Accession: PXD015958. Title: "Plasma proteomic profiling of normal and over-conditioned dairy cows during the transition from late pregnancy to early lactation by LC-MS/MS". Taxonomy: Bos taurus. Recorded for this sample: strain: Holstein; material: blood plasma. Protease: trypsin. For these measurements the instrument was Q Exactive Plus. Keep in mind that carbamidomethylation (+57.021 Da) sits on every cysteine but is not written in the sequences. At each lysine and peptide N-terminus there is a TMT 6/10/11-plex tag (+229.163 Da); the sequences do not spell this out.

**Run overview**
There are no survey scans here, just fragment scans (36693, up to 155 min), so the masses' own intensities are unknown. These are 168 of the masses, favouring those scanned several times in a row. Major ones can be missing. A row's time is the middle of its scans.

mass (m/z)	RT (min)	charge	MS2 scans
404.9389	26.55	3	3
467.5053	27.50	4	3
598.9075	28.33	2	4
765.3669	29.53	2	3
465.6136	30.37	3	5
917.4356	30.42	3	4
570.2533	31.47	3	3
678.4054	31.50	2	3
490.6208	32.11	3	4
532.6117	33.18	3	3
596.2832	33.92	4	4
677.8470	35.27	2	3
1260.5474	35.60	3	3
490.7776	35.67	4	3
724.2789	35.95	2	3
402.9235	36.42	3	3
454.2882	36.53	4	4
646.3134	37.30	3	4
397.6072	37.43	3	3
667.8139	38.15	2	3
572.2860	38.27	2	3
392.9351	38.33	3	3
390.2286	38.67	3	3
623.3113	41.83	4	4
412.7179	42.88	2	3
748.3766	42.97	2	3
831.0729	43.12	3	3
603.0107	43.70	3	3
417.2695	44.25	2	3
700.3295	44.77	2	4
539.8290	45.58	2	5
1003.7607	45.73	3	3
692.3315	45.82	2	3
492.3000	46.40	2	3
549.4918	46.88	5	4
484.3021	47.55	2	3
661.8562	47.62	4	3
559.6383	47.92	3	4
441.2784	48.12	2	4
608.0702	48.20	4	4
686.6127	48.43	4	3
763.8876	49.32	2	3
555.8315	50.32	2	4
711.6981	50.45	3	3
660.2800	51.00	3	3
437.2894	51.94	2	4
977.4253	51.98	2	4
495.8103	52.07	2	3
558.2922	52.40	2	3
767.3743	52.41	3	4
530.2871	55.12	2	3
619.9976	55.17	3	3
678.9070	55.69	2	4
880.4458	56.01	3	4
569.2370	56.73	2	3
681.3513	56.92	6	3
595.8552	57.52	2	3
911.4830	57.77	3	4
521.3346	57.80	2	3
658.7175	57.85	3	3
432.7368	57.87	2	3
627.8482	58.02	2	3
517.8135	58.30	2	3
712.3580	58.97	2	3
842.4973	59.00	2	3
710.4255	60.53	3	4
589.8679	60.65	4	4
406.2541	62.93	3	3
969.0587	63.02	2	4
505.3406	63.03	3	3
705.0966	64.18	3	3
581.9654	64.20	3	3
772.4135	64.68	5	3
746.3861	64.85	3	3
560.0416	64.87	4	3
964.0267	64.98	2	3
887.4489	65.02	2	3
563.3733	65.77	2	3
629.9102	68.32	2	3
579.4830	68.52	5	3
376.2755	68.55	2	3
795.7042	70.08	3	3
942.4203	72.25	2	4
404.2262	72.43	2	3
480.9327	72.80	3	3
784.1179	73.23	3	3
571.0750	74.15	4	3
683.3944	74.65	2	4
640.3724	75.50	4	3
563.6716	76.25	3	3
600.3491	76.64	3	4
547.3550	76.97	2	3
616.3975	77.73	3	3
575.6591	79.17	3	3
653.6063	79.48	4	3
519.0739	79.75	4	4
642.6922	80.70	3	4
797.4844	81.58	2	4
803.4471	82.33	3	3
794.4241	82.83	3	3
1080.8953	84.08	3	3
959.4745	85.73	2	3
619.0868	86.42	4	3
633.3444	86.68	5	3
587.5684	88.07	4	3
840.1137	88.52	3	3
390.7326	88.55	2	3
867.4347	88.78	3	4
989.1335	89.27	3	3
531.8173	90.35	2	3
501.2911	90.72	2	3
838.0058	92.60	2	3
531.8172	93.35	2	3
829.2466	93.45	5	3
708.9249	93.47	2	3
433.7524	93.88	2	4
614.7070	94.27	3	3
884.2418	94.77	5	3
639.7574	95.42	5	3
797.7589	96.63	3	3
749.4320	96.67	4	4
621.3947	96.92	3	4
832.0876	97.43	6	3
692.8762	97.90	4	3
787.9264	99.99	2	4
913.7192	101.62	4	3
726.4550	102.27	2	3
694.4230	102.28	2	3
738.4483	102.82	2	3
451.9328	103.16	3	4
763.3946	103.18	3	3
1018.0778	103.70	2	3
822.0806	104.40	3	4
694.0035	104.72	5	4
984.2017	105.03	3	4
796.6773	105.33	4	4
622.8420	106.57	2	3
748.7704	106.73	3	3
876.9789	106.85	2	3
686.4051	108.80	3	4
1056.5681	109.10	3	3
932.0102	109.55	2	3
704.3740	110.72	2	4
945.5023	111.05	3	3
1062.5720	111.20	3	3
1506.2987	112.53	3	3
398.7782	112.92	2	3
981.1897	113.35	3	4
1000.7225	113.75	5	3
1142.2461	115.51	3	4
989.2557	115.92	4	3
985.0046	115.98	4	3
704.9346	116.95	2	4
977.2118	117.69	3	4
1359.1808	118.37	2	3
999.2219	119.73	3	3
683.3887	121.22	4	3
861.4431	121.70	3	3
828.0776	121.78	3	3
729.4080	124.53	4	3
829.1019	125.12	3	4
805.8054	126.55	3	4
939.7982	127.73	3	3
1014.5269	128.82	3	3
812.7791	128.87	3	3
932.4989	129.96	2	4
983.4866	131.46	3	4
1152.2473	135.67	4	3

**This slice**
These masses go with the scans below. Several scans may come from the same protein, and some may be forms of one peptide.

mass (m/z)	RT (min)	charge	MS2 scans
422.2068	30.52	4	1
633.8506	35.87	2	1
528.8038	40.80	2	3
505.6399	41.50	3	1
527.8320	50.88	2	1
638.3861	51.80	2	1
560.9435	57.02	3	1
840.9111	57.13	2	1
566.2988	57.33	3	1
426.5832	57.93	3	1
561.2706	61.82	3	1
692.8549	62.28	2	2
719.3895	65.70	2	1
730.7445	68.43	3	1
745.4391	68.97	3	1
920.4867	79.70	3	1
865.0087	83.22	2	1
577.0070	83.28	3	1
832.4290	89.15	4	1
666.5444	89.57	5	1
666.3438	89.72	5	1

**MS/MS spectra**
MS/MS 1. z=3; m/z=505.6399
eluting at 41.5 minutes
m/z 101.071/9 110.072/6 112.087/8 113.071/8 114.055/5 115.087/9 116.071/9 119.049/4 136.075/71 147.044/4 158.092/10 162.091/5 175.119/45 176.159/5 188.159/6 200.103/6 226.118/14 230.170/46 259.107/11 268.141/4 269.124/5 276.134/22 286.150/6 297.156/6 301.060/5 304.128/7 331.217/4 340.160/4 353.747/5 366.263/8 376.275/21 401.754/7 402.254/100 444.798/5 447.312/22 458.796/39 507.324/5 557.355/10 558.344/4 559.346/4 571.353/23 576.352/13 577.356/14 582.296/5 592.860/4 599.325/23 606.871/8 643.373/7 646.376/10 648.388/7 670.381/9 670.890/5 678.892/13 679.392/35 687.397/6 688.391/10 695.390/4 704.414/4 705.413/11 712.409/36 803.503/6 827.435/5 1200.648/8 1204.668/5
Rank 1: TKDLPQAQR (very high)
Annotation: 101.071 Q immonium; 112.087 R-NH3 immonium; 158.092 y1-NH3; 175.119 y1; 230.170 tag ion; 286.150 y2-NH3; 297.156 internal-PQA; 331.217 b1; 402.254 b3++; 458.796 b4++; 507.324 b5++; 571.353 b6++; 582.296 y5-NH3; 599.325 y5; 606.871 b7++; 695.390 y6-NH3; 712.409 y6; 803.503 b3; 827.435 y7

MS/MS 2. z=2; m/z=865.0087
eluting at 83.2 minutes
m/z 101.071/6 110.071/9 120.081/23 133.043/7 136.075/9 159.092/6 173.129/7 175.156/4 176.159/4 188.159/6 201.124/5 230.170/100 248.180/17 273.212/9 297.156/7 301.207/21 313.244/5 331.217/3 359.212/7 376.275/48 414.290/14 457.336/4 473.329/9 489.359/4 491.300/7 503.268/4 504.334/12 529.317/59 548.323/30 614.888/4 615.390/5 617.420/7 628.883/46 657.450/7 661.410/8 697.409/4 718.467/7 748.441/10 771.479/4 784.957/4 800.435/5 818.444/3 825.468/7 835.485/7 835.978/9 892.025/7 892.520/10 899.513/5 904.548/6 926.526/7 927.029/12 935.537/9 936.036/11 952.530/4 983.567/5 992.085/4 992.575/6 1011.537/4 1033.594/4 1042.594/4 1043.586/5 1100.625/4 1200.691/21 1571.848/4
Rank 1: ALDPAQWTIQK (very high)
Annotation: 101.071 Q immonium; 159.092 W immonium; 230.170 tag ion; 273.212 a1; 297.156 internal-PAQ; 301.207 b1; 376.275 y1; 414.290 b2; 504.334 y2; 529.317 b3; 617.420 y3; 697.409 b5; 718.467 y4; 825.468 b6; 904.548 y5; 1011.537 b7; 1200.691 y8

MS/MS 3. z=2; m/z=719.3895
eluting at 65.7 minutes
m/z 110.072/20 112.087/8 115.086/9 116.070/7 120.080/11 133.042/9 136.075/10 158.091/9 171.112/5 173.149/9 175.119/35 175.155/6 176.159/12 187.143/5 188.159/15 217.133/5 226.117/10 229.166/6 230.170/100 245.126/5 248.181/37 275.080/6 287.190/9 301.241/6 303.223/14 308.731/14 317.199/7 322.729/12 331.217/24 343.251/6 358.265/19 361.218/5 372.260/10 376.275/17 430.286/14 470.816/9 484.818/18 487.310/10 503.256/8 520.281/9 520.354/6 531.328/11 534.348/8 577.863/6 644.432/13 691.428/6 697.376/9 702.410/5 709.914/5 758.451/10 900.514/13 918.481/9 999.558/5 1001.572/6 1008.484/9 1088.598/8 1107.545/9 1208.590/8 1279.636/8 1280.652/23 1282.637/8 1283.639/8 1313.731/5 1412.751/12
Rank 1: TVTINCPFTR (very high)
Annotation: 112.087 R-NH3 immonium; 120.080 F immonium; 133.042 C(cam) immonium; 158.091 y1-NH3; 175.119 y1; 230.170 tag ion; 303.223 a1; 331.217 b1; 430.286 b2; 503.256 y4-NH3; 520.281 y4; 531.328 b3; 758.451 b5; 918.481 b6; 1008.484 y8; 1107.545 y9

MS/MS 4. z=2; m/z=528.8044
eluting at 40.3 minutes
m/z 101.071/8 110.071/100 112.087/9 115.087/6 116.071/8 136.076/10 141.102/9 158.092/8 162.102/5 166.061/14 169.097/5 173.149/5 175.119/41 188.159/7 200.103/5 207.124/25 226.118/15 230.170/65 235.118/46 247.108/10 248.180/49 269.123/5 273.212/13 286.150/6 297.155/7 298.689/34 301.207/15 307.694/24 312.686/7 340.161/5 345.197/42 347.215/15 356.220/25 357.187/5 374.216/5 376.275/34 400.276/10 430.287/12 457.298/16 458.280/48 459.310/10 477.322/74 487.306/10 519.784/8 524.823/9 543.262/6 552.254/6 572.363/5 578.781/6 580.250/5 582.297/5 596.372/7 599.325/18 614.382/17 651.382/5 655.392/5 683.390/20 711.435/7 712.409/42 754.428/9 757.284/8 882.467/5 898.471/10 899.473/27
Compared with scan 1, the neutral mass is about 458.30 Da lighter. Shared peaks include that scan's y1, y5 and y6. Shifted by that mass: that scan's b3 to 345.197 (b1 here).
Rank 1: DLPQAQR (very high)
Annotation: 101.071 Q immonium; 112.087 R-NH3 immonium; 158.092 y1-NH3; 175.119 y1; 230.170 tag ion; 286.150 y2-NH3; 297.155 internal-PQA; 345.197 b1; 357.187 y3-NH3; 374.216 y3; 430.287 a2; 458.280 b2; 582.297 y5-NH3; 599.325 y5; 655.392 a4; 683.390 b4; 712.409 y6; 754.428 b5

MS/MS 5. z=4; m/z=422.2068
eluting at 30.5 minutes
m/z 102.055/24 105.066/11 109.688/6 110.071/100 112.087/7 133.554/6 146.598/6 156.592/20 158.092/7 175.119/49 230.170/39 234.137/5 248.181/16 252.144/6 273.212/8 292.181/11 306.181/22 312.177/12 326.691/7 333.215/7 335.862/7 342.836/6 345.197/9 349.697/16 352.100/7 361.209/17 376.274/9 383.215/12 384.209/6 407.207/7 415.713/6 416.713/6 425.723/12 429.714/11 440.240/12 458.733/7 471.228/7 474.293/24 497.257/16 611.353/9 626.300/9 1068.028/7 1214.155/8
Rank 1: MLHSCTTEGGAHR (very high)
Annotation: 102.055 E immonium; 110.071 H immonium; 112.087 R-NH3 immonium; 156.592 y2++; 158.092 y1-NH3; 175.119 y1; 230.170 tag ion; 306.181 b3++; 312.177 y2; 333.215 a1; 349.697 b4++; 361.209 b1; 383.215 y3; 429.714 b5++; 440.240 y4; 471.228 b6-H2O++; 474.293 b2; 497.257 y5; 611.353 b3; 626.300 y6

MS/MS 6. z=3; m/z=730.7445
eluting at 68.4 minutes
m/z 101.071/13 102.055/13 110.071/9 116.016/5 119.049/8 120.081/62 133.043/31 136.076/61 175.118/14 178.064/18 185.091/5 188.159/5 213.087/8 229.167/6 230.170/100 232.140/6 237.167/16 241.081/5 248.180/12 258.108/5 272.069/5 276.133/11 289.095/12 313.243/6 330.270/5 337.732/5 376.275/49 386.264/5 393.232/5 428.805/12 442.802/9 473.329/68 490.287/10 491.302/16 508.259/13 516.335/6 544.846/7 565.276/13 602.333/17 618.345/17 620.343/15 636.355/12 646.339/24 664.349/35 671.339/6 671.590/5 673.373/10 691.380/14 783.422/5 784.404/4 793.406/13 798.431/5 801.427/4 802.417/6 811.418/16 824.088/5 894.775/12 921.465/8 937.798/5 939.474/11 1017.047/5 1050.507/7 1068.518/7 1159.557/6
Rank 1: KSPIFGPEEVTSVEGR (high)
Annotation: 102.055 E immonium; 120.081 F immonium; 175.118 y1; 230.170 tag ion; 232.140 y2; 337.732 b2++; 442.802 b4++; 516.335 b5++; 544.846 b6++; 1159.557 y11

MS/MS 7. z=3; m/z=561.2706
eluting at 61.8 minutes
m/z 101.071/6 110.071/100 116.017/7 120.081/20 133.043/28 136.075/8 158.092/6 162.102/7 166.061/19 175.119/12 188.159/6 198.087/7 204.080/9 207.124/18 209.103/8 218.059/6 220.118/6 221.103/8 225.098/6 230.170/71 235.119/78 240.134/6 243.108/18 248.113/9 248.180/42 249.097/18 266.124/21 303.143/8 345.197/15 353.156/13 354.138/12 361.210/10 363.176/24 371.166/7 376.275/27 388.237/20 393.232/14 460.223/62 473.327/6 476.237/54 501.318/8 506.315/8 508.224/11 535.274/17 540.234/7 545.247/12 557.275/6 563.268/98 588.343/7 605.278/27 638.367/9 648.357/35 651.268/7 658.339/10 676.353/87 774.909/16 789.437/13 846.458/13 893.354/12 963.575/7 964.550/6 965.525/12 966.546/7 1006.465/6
Rank 1: MN(deam)SLLGCAPHQHS (very high)
Annotation: 101.071 Q immonium; 110.071 H immonium; 133.043 C(cam) immonium; 207.124 internal-PH-CO; 218.059 internal-GC; 225.098 y2-H2O; 230.170 tag ion; 235.119 internal-PH; 243.108 y2; 266.124 internal-HQ; 303.143 y5++; 353.156 y3-H2O; 354.138 y3-NH3; 361.210 b1; 363.176 internal-PHQ; 371.166 y3; 476.237 b2; 508.224 y4; 535.274 a3; 563.268 b3; 605.278 y5; 648.357 a4; 658.339 b4-H2O; 676.353 b4; 789.437 b5; 846.458 b6

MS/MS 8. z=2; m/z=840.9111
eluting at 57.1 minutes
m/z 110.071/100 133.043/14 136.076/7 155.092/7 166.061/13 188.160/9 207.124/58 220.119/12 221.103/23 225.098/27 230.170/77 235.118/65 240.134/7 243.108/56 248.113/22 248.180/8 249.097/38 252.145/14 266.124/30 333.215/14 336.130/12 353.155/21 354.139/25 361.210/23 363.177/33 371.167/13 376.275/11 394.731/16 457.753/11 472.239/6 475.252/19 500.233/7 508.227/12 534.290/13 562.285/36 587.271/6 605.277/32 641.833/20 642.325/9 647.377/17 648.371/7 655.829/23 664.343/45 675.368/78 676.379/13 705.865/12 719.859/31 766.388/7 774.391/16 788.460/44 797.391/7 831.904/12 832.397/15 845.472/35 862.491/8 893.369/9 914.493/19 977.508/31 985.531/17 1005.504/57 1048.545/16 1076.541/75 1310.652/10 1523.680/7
Compared with scan 7, the neutral mass is about 0.98 Da lighter. Shared peaks include that scan's b1, y2, y3, y4 and y5. Shifted by that mass: that scan's b2 to 475.252, b3 to 562.285, b4 to 675.368, b6 to 845.472.
Rank 1: MNSLLGCAPHQHS (very high)
Annotation: 110.071 H immonium; 133.043 C(cam) immonium; 207.124 internal-PH-CO; 225.098 y2-H2O; 230.170 tag ion; 235.118 internal-PH; 243.108 y2; 266.124 internal-HQ; 333.215 a1; 353.155 y3-H2O; 354.139 y3-NH3; 361.210 b1; 363.177 internal-PHQ; 371.167 y3; 475.252 b2; 500.233 internal-PHQH; 508.227 y4; 534.290 a3; 562.285 b3; 587.271 y5-H2O; 605.277 y5; 647.377 a4; 655.829 b10++; 675.368 b4; 719.859 b11++; 831.904 p-H2O++; 832.397 p-NH3++; 845.472 b6; 893.369 y8; 977.508 a7; 1005.504 b7; 1048.545 a8; 1076.541 b8; 1310.652 b10

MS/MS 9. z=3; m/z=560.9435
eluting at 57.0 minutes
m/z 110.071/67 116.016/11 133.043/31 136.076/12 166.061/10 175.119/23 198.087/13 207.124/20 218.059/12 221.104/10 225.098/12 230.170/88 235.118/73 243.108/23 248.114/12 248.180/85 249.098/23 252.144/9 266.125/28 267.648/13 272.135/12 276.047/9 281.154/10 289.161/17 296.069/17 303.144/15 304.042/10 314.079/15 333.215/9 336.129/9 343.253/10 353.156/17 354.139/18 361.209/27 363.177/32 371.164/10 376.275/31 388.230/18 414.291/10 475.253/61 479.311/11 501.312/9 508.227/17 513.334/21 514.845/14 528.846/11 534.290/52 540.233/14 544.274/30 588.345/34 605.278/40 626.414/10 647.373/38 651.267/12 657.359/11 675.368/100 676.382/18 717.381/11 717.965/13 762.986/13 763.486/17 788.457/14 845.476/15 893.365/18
The same neutral mass as scan 8, at another charge and at about the same time. Shared peaks include scan 8's b2, b4, b6, y2, y3, y4, y5 and y8.
Rank 1: MNSLLGCAPHQHS (very high)
Annotation: 110.071 H immonium; 133.043 C(cam) immonium; 225.098 y2-H2O; 230.170 tag ion; 243.108 y2; 303.144 y5++; 333.215 a1; 353.156 y3-H2O; 354.139 y3-NH3; 361.209 b1; 363.177 internal-PHQ; 371.164 y3; 475.253 b2; 508.227 y4; 534.290 a3; 544.274 b3-H2O; 605.278 y5; 647.373 a4; 657.359 b4-H2O; 675.368 b4; 788.457 b5; 845.476 b6; 893.365 y8

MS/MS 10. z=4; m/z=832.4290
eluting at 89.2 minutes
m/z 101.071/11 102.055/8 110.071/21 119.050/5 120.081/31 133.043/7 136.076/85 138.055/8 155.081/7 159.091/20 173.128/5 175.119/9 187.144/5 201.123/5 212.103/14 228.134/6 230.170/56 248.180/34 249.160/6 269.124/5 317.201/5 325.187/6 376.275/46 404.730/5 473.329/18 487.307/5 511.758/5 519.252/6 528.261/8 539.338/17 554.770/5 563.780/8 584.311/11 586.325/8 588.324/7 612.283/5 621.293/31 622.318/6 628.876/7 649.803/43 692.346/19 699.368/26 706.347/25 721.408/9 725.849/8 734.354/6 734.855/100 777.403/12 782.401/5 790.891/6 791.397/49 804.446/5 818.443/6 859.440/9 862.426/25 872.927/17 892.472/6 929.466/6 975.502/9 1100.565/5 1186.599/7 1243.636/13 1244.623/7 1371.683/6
Rank 1: SLGPHSCSANGLGLYLVQGPNLYCYK (very high)
Annotation: 101.071 Q immonium; 110.071 H immonium; 133.043 C(cam) immonium; 136.076 Y immonium; 228.134 internal-GLG; 230.170 tag ion; 269.124 internal-GPN; 317.201 b1; 325.187 internal-PNL; 376.275 y1; 404.730 b6++; 487.307 b3; 519.252 b8-H2O++; 528.261 b8++; 539.338 y2; 554.770 b9-H2O++; 563.780 b9++; 612.283 b10-NH3++; 622.318 y8++; 699.368 y3; 721.408 b5; 725.849 b13-NH3++; 734.354 b13++; 782.401 b14-NH3++; 790.891 b14++; 862.426 y4; 975.502 y5; 1186.599 y7; 1243.636 y8; 1371.683 y9

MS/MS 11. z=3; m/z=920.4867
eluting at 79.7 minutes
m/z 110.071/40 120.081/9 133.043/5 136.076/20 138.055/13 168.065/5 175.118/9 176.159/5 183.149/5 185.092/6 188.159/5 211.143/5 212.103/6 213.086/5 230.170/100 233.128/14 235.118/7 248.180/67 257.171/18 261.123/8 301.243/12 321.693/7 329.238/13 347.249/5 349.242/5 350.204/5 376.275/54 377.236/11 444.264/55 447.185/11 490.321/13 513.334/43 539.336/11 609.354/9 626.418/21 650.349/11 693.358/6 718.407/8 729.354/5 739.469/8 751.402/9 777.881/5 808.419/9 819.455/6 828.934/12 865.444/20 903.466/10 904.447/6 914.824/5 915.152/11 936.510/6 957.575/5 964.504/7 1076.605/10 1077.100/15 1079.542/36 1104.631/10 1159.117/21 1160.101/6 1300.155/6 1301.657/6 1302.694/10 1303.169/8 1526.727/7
Rank 1: SQFVQPICLPEPGSSFSPGHK as its M+2 isotope (very low)
Annotation: 110.071 H immonium; 120.081 F immonium; 133.043 C(cam) immonium; 230.170 tag ion; 257.171 y2++; 376.275 y1; 513.334 y2; 819.455 b5

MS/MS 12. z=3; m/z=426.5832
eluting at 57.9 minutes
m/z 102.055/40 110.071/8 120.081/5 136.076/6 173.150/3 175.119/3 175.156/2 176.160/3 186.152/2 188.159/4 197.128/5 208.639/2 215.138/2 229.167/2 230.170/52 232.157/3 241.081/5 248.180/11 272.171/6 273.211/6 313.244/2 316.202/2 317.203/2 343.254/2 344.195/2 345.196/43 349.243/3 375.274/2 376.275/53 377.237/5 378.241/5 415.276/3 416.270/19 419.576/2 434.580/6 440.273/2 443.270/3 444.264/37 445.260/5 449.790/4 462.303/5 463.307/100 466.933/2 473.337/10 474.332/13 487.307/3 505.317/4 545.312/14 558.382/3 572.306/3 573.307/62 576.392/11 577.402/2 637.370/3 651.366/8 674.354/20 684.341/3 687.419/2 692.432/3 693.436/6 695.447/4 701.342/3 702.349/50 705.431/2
Rank 1: DVEELSK (very high)
Annotation: 102.055 E immonium; 230.170 tag ion; 232.157 y2++; 317.203 a1; 345.196 b1; 376.275 y1; 416.270 a2; 444.264 b2; 463.307 y2; 545.312 a3; 558.382 y3-H2O; 573.307 b3; 576.392 y3; 674.354 a4; 684.341 b4-H2O; 687.419 y4-H2O; 702.349 b4; 705.431 y4

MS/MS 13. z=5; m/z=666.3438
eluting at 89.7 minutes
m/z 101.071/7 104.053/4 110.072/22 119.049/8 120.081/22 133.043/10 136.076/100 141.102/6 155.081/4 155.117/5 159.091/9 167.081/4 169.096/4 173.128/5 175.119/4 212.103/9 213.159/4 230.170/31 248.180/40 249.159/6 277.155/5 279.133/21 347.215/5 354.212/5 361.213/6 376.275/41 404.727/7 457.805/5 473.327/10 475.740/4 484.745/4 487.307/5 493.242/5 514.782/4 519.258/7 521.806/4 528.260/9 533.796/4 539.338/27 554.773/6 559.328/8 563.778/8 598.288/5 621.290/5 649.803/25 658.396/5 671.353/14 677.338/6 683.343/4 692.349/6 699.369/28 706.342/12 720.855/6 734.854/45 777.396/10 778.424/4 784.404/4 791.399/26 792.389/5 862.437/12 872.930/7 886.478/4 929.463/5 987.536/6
Relative to scan 10, the neutral mass is about 1.00 Da heavier. The peaks in common include scan 10's b3, b6++, b8++, b9++, y1, y2, y3 and y4. Shifted by that mass, divided by the ion's charge: that scan's b13++ to 734.854, b14++ to 791.399.
Rank 1: SLGPHSCSAN(deam)GLGLYLVQGPNLYCYK (very high)
Annotation: 101.071 Q immonium; 110.072 H immonium; 133.043 C(cam) immonium; 136.076 Y immonium; 155.081 internal-GP; 212.103 internal-PN; 213.159 internal-LV; 230.170 tag ion; 249.159 internal-LY-CO; 277.155 internal-LY; 361.213 b5++; 376.275 y1; 404.727 b6++; 475.740 b7-H2O++; 484.745 b7++; 487.307 b3; 519.258 b8-H2O++; 528.260 b8++; 539.338 y2; 554.773 b9-H2O++; 563.778 b9++; 621.290 b10++; 649.803 b11++; 699.369 y3; 706.342 b12++; 734.854 b13++; 791.399 b14++; 862.437 y4; 872.930 b15++; 929.463 b16++

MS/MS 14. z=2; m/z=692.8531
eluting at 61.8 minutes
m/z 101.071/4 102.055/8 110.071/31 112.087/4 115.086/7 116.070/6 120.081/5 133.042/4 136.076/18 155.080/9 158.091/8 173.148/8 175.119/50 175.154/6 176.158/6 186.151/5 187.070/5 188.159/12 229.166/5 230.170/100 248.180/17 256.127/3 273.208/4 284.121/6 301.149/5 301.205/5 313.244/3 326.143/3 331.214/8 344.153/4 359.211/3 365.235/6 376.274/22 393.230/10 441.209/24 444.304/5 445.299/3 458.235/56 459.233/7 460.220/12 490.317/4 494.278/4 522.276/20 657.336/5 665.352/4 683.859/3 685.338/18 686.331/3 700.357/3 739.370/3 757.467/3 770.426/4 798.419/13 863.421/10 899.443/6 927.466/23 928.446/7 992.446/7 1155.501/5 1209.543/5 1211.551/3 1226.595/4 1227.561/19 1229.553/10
Rank 1: YEYLEPGER (very high)
Annotation: 102.055 E immonium; 112.087 R-NH3 immonium; 136.076 Y immonium; 158.091 y1-NH3; 175.119 y1; 230.170 tag ion; 284.121 internal-EPG; 344.153 y3-NH3; 365.235 a1; 393.230 b1; 441.209 y4-NH3; 458.235 y4; 494.278 a2; 522.276 b2; 657.336 a3; 685.338 b3; 700.357 y6; 770.426 a4; 798.419 b4; 863.421 y7; 927.466 b5

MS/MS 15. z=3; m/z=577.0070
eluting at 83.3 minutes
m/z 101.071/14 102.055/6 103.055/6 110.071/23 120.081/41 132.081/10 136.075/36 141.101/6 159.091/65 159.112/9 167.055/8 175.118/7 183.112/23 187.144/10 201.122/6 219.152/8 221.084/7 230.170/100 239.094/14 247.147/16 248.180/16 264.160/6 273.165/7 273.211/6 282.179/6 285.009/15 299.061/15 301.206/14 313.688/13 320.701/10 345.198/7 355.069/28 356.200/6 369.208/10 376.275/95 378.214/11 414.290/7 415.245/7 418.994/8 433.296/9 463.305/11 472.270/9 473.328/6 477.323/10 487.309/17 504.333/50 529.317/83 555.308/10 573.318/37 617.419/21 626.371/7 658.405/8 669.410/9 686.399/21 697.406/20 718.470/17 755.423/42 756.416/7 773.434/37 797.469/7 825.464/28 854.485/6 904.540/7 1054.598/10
The same neutral mass as scan 2, at another charge and at about the same time. Shared peaks include scan 2's b3, b5, b6, y1, y2, y3, y4 and y5.
Rank 1: ALDPAQWTIQK (very high)
Annotation: 101.071 Q immonium; 159.091 W immonium; 230.170 tag ion; 273.211 a1; 301.206 b1; 376.275 y1; 414.290 b2; 487.309 y2-NH3; 504.333 y2; 529.317 b3; 617.419 y3; 626.371 b4; 669.410 a5; 697.406 b5; 718.470 y4; 797.469 a6; 825.464 b6; 904.540 y5

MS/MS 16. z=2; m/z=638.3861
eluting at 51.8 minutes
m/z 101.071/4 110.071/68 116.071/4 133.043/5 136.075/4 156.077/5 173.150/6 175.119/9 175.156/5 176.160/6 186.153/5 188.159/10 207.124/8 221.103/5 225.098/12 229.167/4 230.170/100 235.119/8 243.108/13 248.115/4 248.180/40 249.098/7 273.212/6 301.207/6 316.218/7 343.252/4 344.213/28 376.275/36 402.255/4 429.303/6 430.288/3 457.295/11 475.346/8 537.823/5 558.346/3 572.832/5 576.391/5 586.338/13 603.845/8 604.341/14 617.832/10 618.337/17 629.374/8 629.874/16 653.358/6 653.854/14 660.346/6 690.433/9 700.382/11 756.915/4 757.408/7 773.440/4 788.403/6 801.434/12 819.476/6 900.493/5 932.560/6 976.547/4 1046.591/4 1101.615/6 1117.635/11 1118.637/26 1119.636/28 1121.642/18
Rank 1: NLENTVK (very high)
Annotation: 230.170 tag ion; 316.218 a1; 344.213 b1; 376.275 y1; 429.303 a2; 457.295 b2; 475.346 y2; 558.346 a3; 576.391 y3; 586.338 b3; 629.874 p-NH3++; 690.433 y4; 700.382 b4; 773.440 a5; 801.434 b5; 819.476 y5; 900.493 b6; 932.560 y6

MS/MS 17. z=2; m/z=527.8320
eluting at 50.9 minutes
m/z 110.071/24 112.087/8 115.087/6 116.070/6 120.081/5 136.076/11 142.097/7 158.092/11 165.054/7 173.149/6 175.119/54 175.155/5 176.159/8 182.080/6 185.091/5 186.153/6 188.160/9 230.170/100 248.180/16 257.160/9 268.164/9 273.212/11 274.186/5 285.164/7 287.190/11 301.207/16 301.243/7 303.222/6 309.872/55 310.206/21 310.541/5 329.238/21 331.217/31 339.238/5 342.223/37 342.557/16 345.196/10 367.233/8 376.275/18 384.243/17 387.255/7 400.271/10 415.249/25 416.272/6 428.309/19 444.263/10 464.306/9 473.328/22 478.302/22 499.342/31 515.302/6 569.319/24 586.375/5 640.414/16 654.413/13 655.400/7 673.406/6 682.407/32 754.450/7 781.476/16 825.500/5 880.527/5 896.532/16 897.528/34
Rank 1: ANPGLVVR (very high)
Annotation: 112.087 R-NH3 immonium; 158.092 y1-NH3; 175.119 y1; 230.170 tag ion; 257.160 y2-NH3; 268.164 internal-PGL; 273.212 a1; 274.186 y2; 301.207 b1; 367.233 internal-PGLV; 387.255 a2; 415.249 b2; 569.319 b4; 640.414 y6; 654.413 a5; 682.407 b5; 754.450 y7; 781.476 b6

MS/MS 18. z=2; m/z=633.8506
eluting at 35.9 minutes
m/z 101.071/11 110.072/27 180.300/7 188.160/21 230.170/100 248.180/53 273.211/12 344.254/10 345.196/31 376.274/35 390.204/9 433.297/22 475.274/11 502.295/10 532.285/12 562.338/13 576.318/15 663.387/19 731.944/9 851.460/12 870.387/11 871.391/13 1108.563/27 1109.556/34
Rank 1: DASTTEGK (very high)
Annotation: 230.170 tag ion; 345.196 b1; 376.274 y1; 433.297 y2; 475.274 a3; 562.338 y3; 663.387 y4; 851.460 y6

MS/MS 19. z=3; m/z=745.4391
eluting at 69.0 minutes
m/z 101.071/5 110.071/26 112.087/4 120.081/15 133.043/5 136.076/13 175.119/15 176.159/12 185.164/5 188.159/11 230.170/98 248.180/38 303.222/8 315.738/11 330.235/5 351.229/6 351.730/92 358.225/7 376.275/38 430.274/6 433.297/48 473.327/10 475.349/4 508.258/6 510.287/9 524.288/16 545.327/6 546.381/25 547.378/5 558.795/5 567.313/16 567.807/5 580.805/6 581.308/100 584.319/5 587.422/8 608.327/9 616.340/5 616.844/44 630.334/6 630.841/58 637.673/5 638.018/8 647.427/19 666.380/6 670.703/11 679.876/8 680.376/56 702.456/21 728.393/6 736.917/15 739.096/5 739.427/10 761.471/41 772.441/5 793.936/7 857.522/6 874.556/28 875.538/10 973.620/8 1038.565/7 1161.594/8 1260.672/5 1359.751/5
Rank 1: KN(deam)GGACNVVINTLGK as its M+1 isotope (high)
Annotation: 133.043 C(cam) immonium; 230.170 tag ion; 351.730 b2++; 376.275 y1; 433.297 y2; 524.288 b6++; 546.381 y3; 581.308 b7++; 587.422 b1; 630.841 b8++; 647.427 y4; 680.376 b9++; 702.456 b2; 736.917 b10++; 739.096 p-H2O+++; 739.427 p-NH3+++; 761.471 y5; 793.936 b11++; 857.522 y6-NH3; 874.556 y6; 973.620 y7; 1260.672 b8; 1359.751 b9

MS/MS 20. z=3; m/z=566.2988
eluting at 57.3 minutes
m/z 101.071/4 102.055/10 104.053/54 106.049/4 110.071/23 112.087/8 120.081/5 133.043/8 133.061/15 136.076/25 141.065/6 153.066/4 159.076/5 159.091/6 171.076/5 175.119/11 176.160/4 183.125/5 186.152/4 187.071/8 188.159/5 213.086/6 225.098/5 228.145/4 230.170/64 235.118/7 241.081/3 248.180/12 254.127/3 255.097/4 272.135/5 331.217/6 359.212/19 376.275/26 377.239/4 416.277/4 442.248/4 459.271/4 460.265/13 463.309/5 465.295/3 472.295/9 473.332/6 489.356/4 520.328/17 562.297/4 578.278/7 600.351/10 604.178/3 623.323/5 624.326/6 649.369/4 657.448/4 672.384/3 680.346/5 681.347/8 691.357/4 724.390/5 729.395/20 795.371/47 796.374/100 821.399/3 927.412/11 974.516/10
Rank 1: ELQEMSTEGSK (very high)
Annotation: 101.071 Q immonium; 102.055 E immonium; 104.053 M immonium; 230.170 tag ion; 331.217 a1; 359.212 b1; 376.275 y1; 463.309 y2; 472.295 b2; 520.328 y3; 600.351 b3; 649.369 y4; 729.395 b4

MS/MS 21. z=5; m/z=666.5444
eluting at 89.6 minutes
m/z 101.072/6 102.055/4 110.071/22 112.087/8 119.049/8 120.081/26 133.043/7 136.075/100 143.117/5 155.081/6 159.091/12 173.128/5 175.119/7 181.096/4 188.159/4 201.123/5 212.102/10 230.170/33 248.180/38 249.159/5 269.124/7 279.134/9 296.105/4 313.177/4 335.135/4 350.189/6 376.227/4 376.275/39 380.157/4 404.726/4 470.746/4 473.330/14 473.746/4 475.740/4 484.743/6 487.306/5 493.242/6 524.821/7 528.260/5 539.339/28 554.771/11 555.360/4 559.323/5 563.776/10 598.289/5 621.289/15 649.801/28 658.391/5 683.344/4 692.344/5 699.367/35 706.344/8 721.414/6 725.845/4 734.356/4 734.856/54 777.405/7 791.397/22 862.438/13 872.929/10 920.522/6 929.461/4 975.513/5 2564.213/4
Rank 1: SLGPHSCSAN(deam)GLGLYLVQGPNLYCYK as its M+1 isotope (high)
Annotation: 101.072 Q immonium; 110.071 H immonium; 133.043 C(cam) immonium; 136.075 Y immonium; 155.081 internal-GP; 212.102 internal-PN; 230.170 tag ion; 269.124 internal-GPN; 350.189 y3++; 376.275 y1; 404.726 b6++; 475.740 b7-H2O++; 484.743 b7++; 487.306 b3; 528.260 b8++; 539.339 y2; 554.771 b9-H2O++; 563.776 b9++; 621.289 b10++; 649.801 b11++; 699.367 y3; 706.344 b12++; 721.414 b5; 725.845 b13-H2O++; 734.856 b13++; 791.397 b14++; 862.438 y4; 872.929 b15++; 929.461 b16++; 975.513 y5

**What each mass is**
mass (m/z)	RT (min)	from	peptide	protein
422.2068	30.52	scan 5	MLHSCTTEGGAHR	HGFAC
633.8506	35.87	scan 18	DASTTEGK	GLYCAM1
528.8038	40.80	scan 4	DLPQAQR	HPX
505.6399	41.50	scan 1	TKDLPQAQR	HPX
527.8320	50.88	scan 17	ANPGLVVR	LBP
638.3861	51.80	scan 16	NLENTVK	GLYCAM1
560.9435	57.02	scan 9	MNSLLGCAPHQHS	HPX
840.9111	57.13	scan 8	MNSLLGCAPHQHS	HPX
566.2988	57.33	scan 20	ELQEMSTEGSK	CLU
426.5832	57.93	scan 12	DVEELSK	HPX
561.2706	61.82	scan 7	MN(deam)SLLGCAPHQHS	HPX
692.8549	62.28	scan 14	YEYLEPGER	HGFAC
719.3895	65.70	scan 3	TVTINCPFTR	PIGR
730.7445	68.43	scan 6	KSPIFGPEEVTSVEGR	PIGR
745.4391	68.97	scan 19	KN(deam)GGACNVVINTLGK as its M+1 isotope	PIGR
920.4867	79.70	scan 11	SQFVQPICLPEPGSSFSPGHK as its M+2 isotope (only a guess)	HGFAC, if the peptide is right
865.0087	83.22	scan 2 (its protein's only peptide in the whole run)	ALDPAQWTIQK	Primary amine oxidase, lung isozyme (O46406) (or a close relative) (rests on one peptide)
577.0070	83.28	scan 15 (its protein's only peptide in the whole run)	ALDPAQWTIQK	Primary amine oxidase, lung isozyme (O46406) (or a close relative) (rests on one peptide)
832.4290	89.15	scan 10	SLGPHSCSANGLGLYLVQGPNLYCYK	HPX
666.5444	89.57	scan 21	SLGPHSCSAN(deam)GLGLYLVQGPNLYCYK as its M+1 isotope	HPX
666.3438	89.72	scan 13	SLGPHSCSAN(deam)GLGLYLVQGPNLYCYK	HPX

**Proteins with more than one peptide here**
- Scans 1, 4, 7, 8, 9, 10, 12, 13 and 21: 5 peptides of Hemopexin (HPX, Q3SZV7). These scans cover residues 405-459 of its 459 residues.
- Scans 3, 6 and 19: 3 peptides of Polymeric immunoglobulin receptor (PIGR, P81265). These scans cover residues 19-34, 147-156 and 274-288 of its 757 residues.
- Scans 5 and 14: 2 peptides of Serine protease HGFAC (HGFAC, E1BCW0). These scans cover residues 181-193 and 271-279 of its 734 residues. Scan 11 may belong here too.
- Scans 16 and 18: 2 peptides of Glycosylation-dependent cell adhesion molecule 1 (GLYCAM1, P80195). These scans cover residues 110-117 and 128-134 of its 153 residues.